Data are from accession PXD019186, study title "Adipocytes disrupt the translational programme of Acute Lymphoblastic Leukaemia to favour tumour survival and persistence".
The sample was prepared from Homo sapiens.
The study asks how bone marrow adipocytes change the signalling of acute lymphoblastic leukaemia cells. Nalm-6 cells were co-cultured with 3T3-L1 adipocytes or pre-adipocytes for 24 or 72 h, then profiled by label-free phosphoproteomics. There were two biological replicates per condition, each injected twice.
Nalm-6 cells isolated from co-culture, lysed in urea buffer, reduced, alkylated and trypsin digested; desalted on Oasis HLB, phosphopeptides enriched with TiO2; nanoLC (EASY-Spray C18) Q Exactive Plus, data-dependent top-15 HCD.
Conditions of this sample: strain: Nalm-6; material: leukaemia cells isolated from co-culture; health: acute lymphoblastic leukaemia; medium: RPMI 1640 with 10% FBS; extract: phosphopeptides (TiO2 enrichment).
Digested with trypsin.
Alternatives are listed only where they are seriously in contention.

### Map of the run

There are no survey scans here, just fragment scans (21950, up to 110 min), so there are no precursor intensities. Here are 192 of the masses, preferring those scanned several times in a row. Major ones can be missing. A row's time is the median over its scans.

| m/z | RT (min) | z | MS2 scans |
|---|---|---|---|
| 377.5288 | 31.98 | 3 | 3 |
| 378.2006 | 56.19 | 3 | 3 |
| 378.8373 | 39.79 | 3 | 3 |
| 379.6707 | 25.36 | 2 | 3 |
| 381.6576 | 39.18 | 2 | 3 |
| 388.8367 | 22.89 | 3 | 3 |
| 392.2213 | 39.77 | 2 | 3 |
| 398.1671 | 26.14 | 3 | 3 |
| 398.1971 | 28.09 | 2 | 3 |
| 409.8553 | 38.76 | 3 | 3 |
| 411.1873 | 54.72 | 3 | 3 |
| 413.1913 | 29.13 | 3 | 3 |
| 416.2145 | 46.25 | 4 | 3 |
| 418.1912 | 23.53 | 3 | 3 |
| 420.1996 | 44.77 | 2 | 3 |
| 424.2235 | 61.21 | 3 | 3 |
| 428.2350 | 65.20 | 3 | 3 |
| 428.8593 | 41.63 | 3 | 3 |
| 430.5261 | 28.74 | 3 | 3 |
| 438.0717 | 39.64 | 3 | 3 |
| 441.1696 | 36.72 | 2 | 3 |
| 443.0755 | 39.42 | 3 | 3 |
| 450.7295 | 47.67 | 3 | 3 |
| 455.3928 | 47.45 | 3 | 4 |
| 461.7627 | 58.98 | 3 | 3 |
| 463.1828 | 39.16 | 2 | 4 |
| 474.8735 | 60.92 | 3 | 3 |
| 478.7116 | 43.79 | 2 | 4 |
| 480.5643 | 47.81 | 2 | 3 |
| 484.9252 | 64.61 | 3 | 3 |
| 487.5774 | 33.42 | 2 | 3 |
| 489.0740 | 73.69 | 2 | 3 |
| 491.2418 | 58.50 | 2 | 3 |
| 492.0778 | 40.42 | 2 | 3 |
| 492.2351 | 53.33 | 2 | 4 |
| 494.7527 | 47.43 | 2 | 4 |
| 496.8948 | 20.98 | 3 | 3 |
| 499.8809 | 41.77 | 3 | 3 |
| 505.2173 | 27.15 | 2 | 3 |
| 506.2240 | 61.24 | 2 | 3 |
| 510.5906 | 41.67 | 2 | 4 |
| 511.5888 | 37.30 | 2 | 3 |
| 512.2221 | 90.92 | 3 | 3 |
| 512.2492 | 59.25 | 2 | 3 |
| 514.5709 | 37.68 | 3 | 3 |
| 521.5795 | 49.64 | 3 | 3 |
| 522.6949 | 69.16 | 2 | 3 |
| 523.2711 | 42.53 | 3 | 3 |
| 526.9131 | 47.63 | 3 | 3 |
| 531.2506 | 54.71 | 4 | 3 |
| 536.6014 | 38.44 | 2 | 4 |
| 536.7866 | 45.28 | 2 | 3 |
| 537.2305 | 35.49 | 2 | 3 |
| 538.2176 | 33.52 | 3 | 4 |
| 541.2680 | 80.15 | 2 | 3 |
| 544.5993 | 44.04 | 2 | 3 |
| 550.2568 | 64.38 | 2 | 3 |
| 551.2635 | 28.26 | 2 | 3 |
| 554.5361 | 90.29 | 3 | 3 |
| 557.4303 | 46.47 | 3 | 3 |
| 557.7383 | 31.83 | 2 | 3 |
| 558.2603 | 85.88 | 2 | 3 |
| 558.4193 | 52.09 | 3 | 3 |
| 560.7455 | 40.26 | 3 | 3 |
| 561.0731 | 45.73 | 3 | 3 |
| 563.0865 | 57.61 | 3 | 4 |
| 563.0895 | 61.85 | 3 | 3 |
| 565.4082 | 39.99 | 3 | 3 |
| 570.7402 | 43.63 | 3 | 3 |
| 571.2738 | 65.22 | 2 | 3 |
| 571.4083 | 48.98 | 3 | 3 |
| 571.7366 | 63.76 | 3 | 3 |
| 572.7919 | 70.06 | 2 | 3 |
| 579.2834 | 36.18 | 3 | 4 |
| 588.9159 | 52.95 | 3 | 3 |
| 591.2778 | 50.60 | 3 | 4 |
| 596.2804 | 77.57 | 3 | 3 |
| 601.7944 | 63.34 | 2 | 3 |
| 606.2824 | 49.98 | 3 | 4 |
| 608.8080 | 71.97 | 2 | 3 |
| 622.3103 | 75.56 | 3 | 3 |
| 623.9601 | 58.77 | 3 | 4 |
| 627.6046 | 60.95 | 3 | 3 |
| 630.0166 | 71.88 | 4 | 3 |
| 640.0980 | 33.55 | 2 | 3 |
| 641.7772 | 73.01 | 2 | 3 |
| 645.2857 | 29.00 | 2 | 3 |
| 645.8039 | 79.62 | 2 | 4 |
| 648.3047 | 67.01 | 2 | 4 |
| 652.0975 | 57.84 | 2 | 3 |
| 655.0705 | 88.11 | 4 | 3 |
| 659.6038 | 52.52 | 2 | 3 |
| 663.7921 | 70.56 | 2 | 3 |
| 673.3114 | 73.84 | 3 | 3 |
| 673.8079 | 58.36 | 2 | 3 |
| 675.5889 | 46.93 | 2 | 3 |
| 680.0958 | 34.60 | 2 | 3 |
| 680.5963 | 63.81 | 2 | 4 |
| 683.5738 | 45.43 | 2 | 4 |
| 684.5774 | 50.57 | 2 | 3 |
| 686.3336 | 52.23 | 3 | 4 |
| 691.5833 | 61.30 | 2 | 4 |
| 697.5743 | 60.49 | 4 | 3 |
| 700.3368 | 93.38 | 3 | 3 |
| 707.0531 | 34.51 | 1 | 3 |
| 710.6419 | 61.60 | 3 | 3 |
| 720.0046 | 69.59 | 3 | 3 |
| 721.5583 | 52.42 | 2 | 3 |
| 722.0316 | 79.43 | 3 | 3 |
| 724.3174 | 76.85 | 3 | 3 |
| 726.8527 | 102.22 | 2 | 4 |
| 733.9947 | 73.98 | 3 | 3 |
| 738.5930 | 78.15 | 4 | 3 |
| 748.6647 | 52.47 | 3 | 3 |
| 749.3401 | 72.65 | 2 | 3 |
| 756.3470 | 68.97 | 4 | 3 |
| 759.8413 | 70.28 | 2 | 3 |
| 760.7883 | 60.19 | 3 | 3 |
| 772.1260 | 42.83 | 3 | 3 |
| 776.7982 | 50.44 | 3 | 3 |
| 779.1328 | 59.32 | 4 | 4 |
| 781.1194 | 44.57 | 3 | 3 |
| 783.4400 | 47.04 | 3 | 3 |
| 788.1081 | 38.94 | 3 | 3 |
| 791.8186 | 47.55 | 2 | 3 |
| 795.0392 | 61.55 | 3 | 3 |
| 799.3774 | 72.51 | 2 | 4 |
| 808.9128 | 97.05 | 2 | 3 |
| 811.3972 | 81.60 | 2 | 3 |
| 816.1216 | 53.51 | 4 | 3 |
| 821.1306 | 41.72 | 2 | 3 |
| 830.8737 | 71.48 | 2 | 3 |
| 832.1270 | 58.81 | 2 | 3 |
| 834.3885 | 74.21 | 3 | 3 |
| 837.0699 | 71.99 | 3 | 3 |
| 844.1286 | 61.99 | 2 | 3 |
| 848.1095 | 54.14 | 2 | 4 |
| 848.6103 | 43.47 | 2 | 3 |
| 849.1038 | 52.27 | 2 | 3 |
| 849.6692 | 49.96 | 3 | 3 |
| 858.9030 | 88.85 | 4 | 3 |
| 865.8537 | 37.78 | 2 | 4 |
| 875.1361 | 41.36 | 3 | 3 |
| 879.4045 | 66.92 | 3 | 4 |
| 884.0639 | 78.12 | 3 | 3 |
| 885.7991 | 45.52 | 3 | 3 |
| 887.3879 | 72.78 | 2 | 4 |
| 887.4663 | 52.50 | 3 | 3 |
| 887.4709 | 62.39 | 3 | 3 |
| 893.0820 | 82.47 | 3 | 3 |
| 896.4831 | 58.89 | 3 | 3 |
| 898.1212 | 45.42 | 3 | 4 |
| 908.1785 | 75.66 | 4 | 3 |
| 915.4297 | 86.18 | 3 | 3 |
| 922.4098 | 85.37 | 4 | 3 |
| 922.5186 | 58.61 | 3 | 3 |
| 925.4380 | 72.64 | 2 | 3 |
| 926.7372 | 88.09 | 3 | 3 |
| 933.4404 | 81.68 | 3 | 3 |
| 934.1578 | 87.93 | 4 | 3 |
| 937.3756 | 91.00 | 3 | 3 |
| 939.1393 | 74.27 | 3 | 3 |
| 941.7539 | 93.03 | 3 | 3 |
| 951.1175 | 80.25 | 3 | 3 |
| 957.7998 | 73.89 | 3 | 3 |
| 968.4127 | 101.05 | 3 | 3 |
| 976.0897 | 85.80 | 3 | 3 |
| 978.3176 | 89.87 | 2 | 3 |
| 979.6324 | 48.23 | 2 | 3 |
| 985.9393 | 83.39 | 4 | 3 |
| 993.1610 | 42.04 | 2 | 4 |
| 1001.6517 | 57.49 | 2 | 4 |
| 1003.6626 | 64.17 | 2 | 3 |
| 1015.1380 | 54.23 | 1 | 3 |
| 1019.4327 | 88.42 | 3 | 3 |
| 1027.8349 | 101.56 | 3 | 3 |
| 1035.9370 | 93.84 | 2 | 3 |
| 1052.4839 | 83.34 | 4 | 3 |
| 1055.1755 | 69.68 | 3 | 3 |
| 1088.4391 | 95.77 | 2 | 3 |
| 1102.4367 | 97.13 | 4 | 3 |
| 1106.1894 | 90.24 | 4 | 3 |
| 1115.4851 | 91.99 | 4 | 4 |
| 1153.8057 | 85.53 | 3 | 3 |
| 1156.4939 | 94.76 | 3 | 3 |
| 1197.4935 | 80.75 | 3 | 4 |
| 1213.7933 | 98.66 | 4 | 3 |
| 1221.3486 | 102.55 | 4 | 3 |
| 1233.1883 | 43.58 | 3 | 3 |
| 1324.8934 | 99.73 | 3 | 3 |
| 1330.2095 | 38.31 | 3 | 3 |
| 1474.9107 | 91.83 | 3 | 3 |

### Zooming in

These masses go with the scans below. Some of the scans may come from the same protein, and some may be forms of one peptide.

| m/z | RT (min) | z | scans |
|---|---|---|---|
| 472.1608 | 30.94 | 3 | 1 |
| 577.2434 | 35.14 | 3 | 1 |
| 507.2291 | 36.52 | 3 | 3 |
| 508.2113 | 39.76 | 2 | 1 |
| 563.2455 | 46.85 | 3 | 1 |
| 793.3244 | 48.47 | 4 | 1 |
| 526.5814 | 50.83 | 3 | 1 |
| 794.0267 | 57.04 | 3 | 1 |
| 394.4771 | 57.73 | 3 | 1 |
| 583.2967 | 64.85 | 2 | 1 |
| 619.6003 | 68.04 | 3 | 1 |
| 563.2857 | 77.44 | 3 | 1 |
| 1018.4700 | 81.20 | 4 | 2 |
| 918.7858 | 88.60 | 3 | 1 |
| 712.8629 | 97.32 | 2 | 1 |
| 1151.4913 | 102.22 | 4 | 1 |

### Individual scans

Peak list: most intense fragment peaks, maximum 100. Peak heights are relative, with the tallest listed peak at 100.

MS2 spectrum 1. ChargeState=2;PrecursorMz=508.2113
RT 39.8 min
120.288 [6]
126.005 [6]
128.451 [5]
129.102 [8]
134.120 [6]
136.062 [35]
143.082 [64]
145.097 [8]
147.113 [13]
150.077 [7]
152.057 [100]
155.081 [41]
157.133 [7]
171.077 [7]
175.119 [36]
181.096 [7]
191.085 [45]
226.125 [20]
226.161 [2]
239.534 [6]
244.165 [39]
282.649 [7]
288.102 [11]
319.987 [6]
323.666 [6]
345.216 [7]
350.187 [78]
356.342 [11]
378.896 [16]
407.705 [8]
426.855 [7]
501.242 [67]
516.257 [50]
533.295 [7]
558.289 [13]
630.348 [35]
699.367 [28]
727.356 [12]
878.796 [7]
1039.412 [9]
Rank 1: SMS[Phospho]PTSTPK
Assignment confidence: near certain, 98%
Protein: Pre-mRNA cleavage complex 2 protein Pcf11 (PCF11, O94913)
Labelled peaks:
129.102: y1-H2O
147.113: y1
191.085: a2
244.165: y2
288.102: b3-H3PO4
345.216: y3
350.187: y7-H3PO4^2
533.295: y5
630.348: y6
699.367: y7-H3PO4

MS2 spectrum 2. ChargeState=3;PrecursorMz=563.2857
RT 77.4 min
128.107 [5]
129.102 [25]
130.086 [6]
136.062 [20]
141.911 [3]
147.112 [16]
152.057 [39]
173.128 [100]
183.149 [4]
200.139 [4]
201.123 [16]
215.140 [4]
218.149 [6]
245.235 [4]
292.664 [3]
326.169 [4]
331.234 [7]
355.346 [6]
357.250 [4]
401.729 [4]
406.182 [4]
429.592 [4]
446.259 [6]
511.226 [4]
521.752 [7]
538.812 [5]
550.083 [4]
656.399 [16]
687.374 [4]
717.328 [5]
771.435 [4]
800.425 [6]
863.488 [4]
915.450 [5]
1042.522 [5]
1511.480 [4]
Rank 1: SIQGQHTIS[Phospho]PLDLAK
Assignment confidence: very likely, 90%
Also possible: SIQGQHT[Phospho]ISPLDLAK (long shot, 5%)
Protein: Poly(rC)-binding protein 1 (PCBP1, Q15365)
Labelled peaks (first sequence):
129.102: y1-H2O
130.086: y1-NH3
147.112: y1
173.128: a2
200.139: y2-H2O
201.123: b2
215.140: internal-TI
218.149: y2
326.169: b6^2
331.234: y3
446.259: y4
538.812: y10-H3PO4^2
656.399: y6

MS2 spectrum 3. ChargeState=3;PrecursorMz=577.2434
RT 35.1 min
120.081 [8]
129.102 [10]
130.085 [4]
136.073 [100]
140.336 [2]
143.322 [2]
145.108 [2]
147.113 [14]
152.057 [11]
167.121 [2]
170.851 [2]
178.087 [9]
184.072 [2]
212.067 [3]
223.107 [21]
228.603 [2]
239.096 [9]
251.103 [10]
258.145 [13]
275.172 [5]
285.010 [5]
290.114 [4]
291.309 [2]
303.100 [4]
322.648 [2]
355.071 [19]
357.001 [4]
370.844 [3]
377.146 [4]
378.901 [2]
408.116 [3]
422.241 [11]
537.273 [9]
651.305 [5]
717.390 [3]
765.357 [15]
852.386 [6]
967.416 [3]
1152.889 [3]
Rank 1: YSGNNNNNSNNDFQK
Assignment confidence: near certain, 99%
Protein: Thyroid hormone receptor-associated protein 3 (THRAP3, Q9Y2W1)
Labelled peaks:
120.081: imm. F
129.102: y1-H2O
130.085: y1-NH3
147.113: y1
223.107: a2
251.103: b2
258.145: y2-NH3
275.172: y2
290.114: b3-H2O
377.146: internal-NDF
422.241: y3
537.273: y4
651.305: y5
765.357: y6
852.386: y7

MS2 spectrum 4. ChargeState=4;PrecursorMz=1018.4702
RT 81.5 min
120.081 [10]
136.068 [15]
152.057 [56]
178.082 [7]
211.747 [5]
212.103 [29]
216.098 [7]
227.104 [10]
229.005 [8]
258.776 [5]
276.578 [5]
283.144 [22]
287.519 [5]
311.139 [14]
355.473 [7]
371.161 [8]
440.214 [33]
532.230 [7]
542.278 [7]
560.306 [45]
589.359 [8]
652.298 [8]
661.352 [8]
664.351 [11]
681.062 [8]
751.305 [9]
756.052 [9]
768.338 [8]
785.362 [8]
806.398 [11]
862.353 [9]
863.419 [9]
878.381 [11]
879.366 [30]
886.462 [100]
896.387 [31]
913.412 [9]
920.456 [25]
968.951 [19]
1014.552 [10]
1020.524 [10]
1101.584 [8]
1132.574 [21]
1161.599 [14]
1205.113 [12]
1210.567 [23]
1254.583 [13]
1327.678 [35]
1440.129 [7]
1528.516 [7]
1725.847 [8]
Rank 1: FYSQQNQPNLDTQSGPESLLNSQS[Phospho]PESKPQTPSQTK
Assignment confidence: toss-up, 55%
Also possible: FYSQQNQPNLDTQSGPESLLNS[Phospho]QSPESKPQTPSQTK (long shot, 35%)
Protein: Zinc finger MYM-type protein 3 (ZMYM3, Q14202)
Labelled peaks (first sequence):
120.081: imm. F
212.103: internal-PN
216.098: internal-SQ
227.104: internal-PE
283.144: a2
311.139: b2
440.214: internal-PNLD
560.306: y5
661.352: y6
664.351: y12^2
751.305: b6-NH3
768.338: b6
806.398: y15-H3PO4^2
863.419: y16-H3PO4^2
878.381: b7-H2O
879.366: b7-NH3
886.462: y8
896.387: b7
968.951: y17^2
1014.552: y9
1101.584: y10
1161.599: y22-H3PO4^2
1205.113: y23-H3PO4^2
1210.567: y22^2
1327.678: y12
1725.847: y16-H3PO4

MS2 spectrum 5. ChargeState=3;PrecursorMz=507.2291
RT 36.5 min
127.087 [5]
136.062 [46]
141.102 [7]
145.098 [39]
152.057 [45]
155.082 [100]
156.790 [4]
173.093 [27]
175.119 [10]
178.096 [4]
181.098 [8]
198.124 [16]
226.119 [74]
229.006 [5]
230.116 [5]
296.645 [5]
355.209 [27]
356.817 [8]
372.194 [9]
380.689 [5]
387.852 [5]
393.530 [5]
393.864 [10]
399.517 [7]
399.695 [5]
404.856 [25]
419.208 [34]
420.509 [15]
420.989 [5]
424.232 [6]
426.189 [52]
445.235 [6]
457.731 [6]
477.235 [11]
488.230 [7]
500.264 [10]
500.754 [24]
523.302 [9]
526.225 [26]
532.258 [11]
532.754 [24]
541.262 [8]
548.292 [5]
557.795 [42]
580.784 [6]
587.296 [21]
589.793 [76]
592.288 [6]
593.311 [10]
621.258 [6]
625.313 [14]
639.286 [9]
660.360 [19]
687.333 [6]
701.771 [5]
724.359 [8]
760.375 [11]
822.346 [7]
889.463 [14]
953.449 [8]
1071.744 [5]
Rank 1: not identified

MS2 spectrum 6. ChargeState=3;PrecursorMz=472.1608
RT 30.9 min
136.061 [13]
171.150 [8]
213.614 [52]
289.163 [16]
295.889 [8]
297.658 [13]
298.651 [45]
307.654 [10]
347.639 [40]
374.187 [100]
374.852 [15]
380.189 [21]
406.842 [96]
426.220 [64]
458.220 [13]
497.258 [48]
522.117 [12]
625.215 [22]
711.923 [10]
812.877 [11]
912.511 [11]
Rank 1: S[Phospho]RSY[Phospho]S[Phospho]PAHNR
Assignment confidence: long shot, 25%
Also possible: S[Phospho]RS[Phospho]YS[Phospho]PAHNR (long shot, 20%); S[Phospho]RS[Phospho]Y[Phospho]SPAHNR (long shot, 15%); SRS[Phospho]Y[Phospho]S[Phospho]PAHNR (long shot, 15%)
Protein: Thyroid hormone receptor-associated protein 3 (THRAP3, Q9Y2W1), if the peptide is right
Labelled peaks (first sequence):
213.614: y3^2
289.163: y2
297.658: y5^2
426.220: y3
497.258: y4

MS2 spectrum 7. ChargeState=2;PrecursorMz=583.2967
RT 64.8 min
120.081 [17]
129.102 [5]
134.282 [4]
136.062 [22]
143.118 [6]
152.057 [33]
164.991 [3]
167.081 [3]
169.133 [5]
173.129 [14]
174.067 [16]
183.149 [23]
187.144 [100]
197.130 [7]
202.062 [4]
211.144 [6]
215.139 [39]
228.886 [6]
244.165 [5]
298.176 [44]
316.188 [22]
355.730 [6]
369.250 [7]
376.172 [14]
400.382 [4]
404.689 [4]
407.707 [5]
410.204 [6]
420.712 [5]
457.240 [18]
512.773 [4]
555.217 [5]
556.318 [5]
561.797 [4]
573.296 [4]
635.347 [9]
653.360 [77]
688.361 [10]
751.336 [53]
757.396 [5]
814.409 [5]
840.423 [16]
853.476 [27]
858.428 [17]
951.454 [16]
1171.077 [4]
Rank 1: TITVPVSGS[Phospho]PK
Assignment confidence: likely, 75%
Also possible: TITVPVS[Phospho]GSPK (long shot, 25%)
Protein: BRCA2-interacting transcriptional repressor EMSY (EMSY, Q7Z589)
Labelled peaks (first sequence):
129.102: y1-H2O
187.144: a2
197.130: b2-H2O
215.139: b2
244.165: y2
298.176: b3-H2O
316.188: b3
376.172: y7^2
457.240: y5-H3PO4
555.217: y5
653.360: y7-H3PO4
751.336: y7
853.476: y9-H3PO4
951.454: y9

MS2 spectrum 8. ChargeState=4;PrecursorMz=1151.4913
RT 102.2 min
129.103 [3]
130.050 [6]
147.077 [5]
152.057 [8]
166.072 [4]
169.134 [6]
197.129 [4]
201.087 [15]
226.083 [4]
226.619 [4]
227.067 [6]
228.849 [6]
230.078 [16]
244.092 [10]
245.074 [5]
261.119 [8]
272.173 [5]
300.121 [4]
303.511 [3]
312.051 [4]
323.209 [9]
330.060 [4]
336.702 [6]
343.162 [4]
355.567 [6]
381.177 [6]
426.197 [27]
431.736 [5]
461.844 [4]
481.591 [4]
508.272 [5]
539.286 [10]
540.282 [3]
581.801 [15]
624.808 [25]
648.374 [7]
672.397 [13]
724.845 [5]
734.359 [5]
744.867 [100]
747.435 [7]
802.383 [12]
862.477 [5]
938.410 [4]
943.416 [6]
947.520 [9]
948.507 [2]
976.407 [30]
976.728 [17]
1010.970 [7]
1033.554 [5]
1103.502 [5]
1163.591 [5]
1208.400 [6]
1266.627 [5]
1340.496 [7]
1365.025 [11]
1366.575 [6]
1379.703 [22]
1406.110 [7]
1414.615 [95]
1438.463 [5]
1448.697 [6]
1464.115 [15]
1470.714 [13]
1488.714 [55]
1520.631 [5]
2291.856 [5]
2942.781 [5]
Rank 1: AEPPKPEVVDS[Phospho]TESIPVSDEDS[Phospho]DAMVDDPNDEDFVPFRPR
Assignment confidence: long shot, 15%
Also possible: AEPPKPEVVDS[Phospho]TESIPVS[Phospho]DEDSDAMVDDPNDEDFVPFRPR (long shot, 10%); AEPPKPEVVDSTES[Phospho]IPVSDEDS[Phospho]DAMVDDPNDEDFVPFRPR (long shot, 10%); AEPPKPEVVDSTES[Phospho]IPVS[Phospho]DEDSDAMVDDPNDEDFVPFRPR (long shot, 10%)
Protein: Zinc finger MYM-type protein 3 (ZMYM3, Q14202), if the peptide is right
Labelled peaks (first sequence):
201.087: b2
272.173: y2
323.209: internal-PPK
336.702: y5^2
581.801: y9^2
648.374: internal-PPKPEV
672.397: y5
724.845: b14-H3PO4^2
744.867: y12^2
802.383: y13^2
947.520: b9
1033.554: y8
1448.697: b14-H3PO4
1470.714: y12-H2O
1488.714: y12
1520.631: y26-NH3^2

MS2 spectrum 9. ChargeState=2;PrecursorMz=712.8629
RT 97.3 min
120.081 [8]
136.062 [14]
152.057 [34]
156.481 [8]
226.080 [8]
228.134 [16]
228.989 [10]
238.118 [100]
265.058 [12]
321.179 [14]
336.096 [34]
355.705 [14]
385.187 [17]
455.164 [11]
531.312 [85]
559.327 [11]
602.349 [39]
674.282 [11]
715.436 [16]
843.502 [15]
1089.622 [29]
Rank 1: S[Phospho]PAFVQLAPLSSK
Assignment confidence: near certain, 99%
Protein: Host cell factor 1 (HCFC1, P51610)
Labelled peaks:
120.081: imm. F
228.134: internal-VQ
238.118: b3-H3PO4
265.058: b2
321.179: y3
336.096: b3
385.187: b4-H3PO4
531.312: y5
602.349: y6
715.436: y7
843.502: y8
1089.622: y10

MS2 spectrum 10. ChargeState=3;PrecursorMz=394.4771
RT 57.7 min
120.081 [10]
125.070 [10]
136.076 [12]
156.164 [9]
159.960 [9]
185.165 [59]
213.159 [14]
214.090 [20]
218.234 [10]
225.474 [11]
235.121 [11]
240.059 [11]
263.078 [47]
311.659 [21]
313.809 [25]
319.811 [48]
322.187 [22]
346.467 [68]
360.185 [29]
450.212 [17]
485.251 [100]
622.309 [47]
Rank 1: S[Phospho]QS[Phospho]PHYFR
Assignment confidence: near certain, 99%
Protein: G patch domain-containing protein 8 (GPATCH8, Q9UKJ3)
Labelled peaks:
120.081: imm. F
136.076: imm. Y
311.659: y4^2
322.187: y2
360.185: y5^2
485.251: y3
622.309: y4

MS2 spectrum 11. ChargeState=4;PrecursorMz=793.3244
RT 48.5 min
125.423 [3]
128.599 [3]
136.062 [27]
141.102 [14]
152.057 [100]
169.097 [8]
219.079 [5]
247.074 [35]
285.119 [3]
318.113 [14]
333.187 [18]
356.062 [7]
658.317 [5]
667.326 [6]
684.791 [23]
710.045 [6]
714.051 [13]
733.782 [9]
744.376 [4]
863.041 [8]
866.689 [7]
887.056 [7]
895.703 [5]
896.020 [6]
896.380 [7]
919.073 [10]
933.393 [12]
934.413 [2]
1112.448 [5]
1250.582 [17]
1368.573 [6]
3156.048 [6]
Rank 1: MDAPASGSAC[Carbamidomethyl]SGLNKQEPGGSHGS[Phospho]ETEDTGR
Assignment confidence: toss-up, 50%
Also possible: MDAPASGSAC[Carbamidomethyl]SGLNKQEPGGSHGSET[Phospho]EDTGR (long shot, 30%); MDAPASGSAC[Carbamidomethyl]SGLNKQEPGGS[Phospho]HGSETEDTGR (long shot, 5%)
Protein: G patch domain-containing protein 8 (GPATCH8, Q9UKJ3)
Labelled peaks (first sequence):
219.079: a2
247.074: b2
318.113: b3
333.187: y3
684.791: y14-H3PO4^2
714.051: y28^4
733.782: y14^2
866.689: y25^3
895.703: y26^3
933.393: y9-H3PO4
934.413: y18-H3PO4^2
1368.573: y14-H3PO4

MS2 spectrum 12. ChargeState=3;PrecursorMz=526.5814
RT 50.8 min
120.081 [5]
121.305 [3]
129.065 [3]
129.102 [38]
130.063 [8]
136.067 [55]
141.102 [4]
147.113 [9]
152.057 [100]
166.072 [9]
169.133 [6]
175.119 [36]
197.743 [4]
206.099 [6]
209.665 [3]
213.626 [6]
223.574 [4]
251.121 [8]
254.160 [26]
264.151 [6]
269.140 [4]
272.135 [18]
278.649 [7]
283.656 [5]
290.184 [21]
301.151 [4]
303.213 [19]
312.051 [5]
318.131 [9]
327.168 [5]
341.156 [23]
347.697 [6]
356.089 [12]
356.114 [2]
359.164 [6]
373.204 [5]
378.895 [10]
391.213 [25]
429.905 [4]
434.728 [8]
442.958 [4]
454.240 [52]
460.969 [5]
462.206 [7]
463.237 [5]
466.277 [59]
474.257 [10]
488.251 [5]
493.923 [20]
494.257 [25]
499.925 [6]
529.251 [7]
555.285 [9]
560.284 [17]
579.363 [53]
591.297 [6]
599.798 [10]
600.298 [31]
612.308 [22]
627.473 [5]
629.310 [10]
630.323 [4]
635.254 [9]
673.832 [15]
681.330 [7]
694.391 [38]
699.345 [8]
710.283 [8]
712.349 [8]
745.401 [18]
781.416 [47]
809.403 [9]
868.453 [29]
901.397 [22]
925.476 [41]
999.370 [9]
Rank 1: RDS[Phospho]LTGSSDLYKR
Assignment confidence: near certain, 99%
Protein: Pumilio homolog 1 (PUM1, Q14671)
Labelled peaks:
175.119: y1
272.135: b2
290.184: y4^2
303.213: y2
318.131: b5-H2O^2
341.156: b3-H3PO4
347.697: y5^2
391.213: y6^2
434.728: y7^2
454.240: b4-H3PO4
463.237: y8^2
466.277: y3
493.923: parent-H3PO4^3
494.257: parent-H3PO4^3 isotope
555.285: b5-H3PO4
579.363: y4
612.308: b6-H3PO4
635.254: b5-H2O
694.391: y5
699.345: b7-H3PO4
710.283: b6
781.416: y6
868.453: y7
901.397: b9-H3PO4
925.476: y8
999.370: b9

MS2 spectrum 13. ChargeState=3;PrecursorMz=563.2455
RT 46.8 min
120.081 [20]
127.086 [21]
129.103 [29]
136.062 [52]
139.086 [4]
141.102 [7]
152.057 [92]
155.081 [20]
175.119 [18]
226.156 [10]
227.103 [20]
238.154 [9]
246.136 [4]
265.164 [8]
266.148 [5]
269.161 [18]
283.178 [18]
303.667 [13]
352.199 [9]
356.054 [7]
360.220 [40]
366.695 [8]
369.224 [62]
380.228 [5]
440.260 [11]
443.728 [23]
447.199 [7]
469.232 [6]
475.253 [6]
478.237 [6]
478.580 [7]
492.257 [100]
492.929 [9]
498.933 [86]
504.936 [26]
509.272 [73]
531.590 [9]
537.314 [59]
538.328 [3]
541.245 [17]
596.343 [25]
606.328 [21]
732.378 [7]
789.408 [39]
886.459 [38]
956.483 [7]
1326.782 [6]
Rank 1: GPKPEPPGS[Phospho]GS[Phospho]PAPPR
Assignment confidence: near certain, 99%
Protein: G patch domain-containing protein 8 (GPATCH8, Q9UKJ3)
Labelled peaks:
127.086: a2
155.081: b2
175.119: y1
226.156: internal-PK
227.103: internal-PE
246.136: b5-H2O^2
265.164: b3-H2O
266.148: b3-NH3
269.161: y5^2
283.178: b3
303.667: b6^2
352.199: y3-NH3
369.224: y3
380.228: b4
440.260: y4
443.728: b10-H3PO4^2
509.272: b5
537.314: y5
541.245: y11-H3PO4^2
606.328: b6

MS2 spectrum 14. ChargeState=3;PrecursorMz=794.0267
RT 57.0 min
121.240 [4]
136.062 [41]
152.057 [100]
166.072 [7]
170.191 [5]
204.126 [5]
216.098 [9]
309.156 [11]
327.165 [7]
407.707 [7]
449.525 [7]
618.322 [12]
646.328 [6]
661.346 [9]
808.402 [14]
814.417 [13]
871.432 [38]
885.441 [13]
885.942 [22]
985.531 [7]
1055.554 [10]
Rank 1: DAPTQPGS[Phospho]PEHQALGPAASGAQGR
Assignment confidence: very likely, 90%
Protein: Dendrin (DDN, O94850)
Labelled peaks:
216.098: internal-ASG
309.156: internal-PTQ-H2O
327.165: internal-PTQ
407.707: y9^2
646.328: y7
808.402: y17-H3PO4^2
814.417: y9
871.432: y10
885.441: y19-H3PO4^2
885.942: y19-H3PO4^2 isotope
1055.554: y12

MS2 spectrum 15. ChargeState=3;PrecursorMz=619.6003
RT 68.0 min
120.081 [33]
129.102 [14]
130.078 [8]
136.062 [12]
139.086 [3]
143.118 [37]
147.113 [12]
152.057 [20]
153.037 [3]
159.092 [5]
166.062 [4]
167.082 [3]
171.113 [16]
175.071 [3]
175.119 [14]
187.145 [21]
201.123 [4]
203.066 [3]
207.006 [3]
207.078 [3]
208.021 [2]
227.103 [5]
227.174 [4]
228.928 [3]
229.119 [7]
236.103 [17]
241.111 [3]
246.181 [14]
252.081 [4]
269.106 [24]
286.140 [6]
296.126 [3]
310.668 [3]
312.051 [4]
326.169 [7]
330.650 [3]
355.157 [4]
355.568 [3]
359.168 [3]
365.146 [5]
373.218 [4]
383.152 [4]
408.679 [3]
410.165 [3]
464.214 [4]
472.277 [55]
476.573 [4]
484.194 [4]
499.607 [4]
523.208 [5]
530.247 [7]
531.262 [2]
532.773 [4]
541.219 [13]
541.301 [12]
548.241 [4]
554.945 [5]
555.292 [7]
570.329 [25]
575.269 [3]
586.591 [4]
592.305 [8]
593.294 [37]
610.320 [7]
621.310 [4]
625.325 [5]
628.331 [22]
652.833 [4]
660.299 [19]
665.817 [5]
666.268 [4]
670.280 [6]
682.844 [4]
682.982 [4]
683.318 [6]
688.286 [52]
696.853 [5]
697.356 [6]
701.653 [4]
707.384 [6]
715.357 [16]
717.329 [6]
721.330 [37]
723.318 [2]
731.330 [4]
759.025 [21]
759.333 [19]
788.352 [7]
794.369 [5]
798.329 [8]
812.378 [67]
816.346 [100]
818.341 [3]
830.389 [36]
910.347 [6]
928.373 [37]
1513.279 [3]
Rank 1: MHGGTGFAGIDSSS[Phospho]PEVK
Assignment confidence: very likely, 90%
Also possible: MHGGTGFAGIDSS[Phospho]SPEVK (long shot, 5%)
Protein: Poly(rC)-binding protein 1 (PCBP1, Q15365)
Labelled peaks (first sequence):
120.081: imm. F
129.102: y1-H2O
143.118: internal-GI-CO
147.113: y1
171.113: internal-GI
175.071: internal-SS
201.123: internal-ID-CO
203.066: internal-DS
227.103: internal-PE
229.119: internal-ID
241.111: a2
246.181: y2
269.106: b2
286.140: internal-GID
326.169: internal-PEV
355.157: a4
383.152: b4
408.679: b9^2
472.277: y4
484.194: b5
523.208: b6-H2O
541.219: b6
541.301: y5-H3PO4
628.331: y6-H3PO4
670.280: b7-H2O
688.286: b7
715.357: y7-H3PO4
731.330: a8
759.333: b8
788.352: a9
798.329: b9-H2O
816.346: b9
830.389: y8-H3PO4
910.347: y8-H2O
928.373: y8

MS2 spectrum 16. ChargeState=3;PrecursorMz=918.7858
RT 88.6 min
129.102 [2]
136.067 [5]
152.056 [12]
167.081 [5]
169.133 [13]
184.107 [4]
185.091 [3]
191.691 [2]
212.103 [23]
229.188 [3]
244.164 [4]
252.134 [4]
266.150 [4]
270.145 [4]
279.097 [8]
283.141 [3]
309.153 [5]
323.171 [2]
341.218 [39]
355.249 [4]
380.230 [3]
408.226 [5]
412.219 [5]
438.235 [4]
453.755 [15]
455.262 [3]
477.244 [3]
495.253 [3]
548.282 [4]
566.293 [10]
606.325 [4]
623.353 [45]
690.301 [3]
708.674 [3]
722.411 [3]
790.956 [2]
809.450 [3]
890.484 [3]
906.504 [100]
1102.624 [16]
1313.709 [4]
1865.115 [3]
Rank 1: YDIPATAATATS[Phospho]PTPNPVPSVPANPPK
Assignment confidence: toss-up, 45%
Also possible: YDIPATAATATSPT[Phospho]PNPVPSVPANPPK (long shot, 25%); YDIPATAATAT[Phospho]SPTPNPVPSVPANPPK (long shot, 5%); YDIPAT[Phospho]AATATSPTPNPVPSVPANPPK (long shot, 5%)
Protein: Host cell factor 1 (HCFC1, P51610)
Labelled peaks (first sequence):
129.102: y1-H2O
167.081: internal-PS-H2O
184.107: internal-PN-CO
185.091: internal-PS
212.103: internal-PN
244.164: y2
252.134: internal-PAT-H2O
270.145: internal-PAT
279.097: b2
283.141: internal-PAN
309.153: internal-PNP
341.218: y3
408.226: internal-PNPV
412.219: internal-PATAA
438.235: y4-NH3
453.755: y9^2
455.262: y4
477.244: internal-PANPP
566.293: internal-PSVPAN
606.325: y6-NH3
623.353: y6
809.450: y8
906.504: y9
1102.624: y11
1313.709: y13

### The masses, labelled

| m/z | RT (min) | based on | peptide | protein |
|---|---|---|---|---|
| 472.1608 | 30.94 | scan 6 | S[Phospho]RSY[Phospho]S[Phospho]PAHNR (only a guess) | THRAP3, if the peptide is right |
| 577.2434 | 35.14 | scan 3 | YSGNNNNNSNNDFQK | THRAP3 |
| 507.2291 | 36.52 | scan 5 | unlabelled | - |
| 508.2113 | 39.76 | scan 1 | SMS[Phospho]PTSTPK | PCF11 |
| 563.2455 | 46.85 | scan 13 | GPKPEPPGS[Phospho]GS[Phospho]PAPPR | GPATCH8 |
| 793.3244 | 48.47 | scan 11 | MDAPASGSAC[Carbamidomethyl]SGLNKQEPGGSHGS[Phospho]ETEDTGR (site uncertain) | GPATCH8 |
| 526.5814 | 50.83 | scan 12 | RDS[Phospho]LTGSSDLYKR | PUM1 |
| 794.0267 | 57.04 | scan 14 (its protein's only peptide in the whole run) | DAPTQPGS[Phospho]PEHQALGPAASGAQGR | DDN (rests on one peptide) |
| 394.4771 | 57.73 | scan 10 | S[Phospho]QS[Phospho]PHYFR | GPATCH8 |
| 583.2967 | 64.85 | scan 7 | TITVPVSGS[Phospho]PK (site uncertain) | EMSY |
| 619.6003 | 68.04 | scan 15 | MHGGTGFAGIDSSS[Phospho]PEVK (site uncertain) | PCBP1 |
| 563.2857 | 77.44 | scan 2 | SIQGQHTIS[Phospho]PLDLAK (site uncertain) | PCBP1 |
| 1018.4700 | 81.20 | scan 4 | FYSQQNQPNLDTQSGPESLLNSQS[Phospho]PESKPQTPSQTK (site uncertain) | ZMYM3 |
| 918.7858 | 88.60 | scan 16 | YDIPATAATATS[Phospho]PTPNPVPSVPANPPK (site uncertain) | HCFC1 |
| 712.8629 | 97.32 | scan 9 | S[Phospho]PAFVQLAPLSSK | HCFC1 |
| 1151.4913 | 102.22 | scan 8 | AEPPKPEVVDS[Phospho]TESIPVSDEDS[Phospho]DAMVDDPNDEDFVPFRPR (only a guess) | ZMYM3, if the peptide is right |

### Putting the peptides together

- Scans 2 and 15: 2 peptides of Poly(rC)-binding protein 1 (PCBP1, Q15365). These scans cover residues 223-237 and 251-268 of its 356 residues.
- Scans 9 and 16: 2 peptides of Host cell factor 1 (HCFC1, P51610). These scans cover residues 400-426 and 1205-1217 of its 2035 residues.
- Scans 10, 11 and 13: 3 peptides of G patch domain-containing protein 8 (GPATCH8, Q9UKJ3). These scans cover residues 630-660, 730-745 and 1033-1040 of its 1502 residues.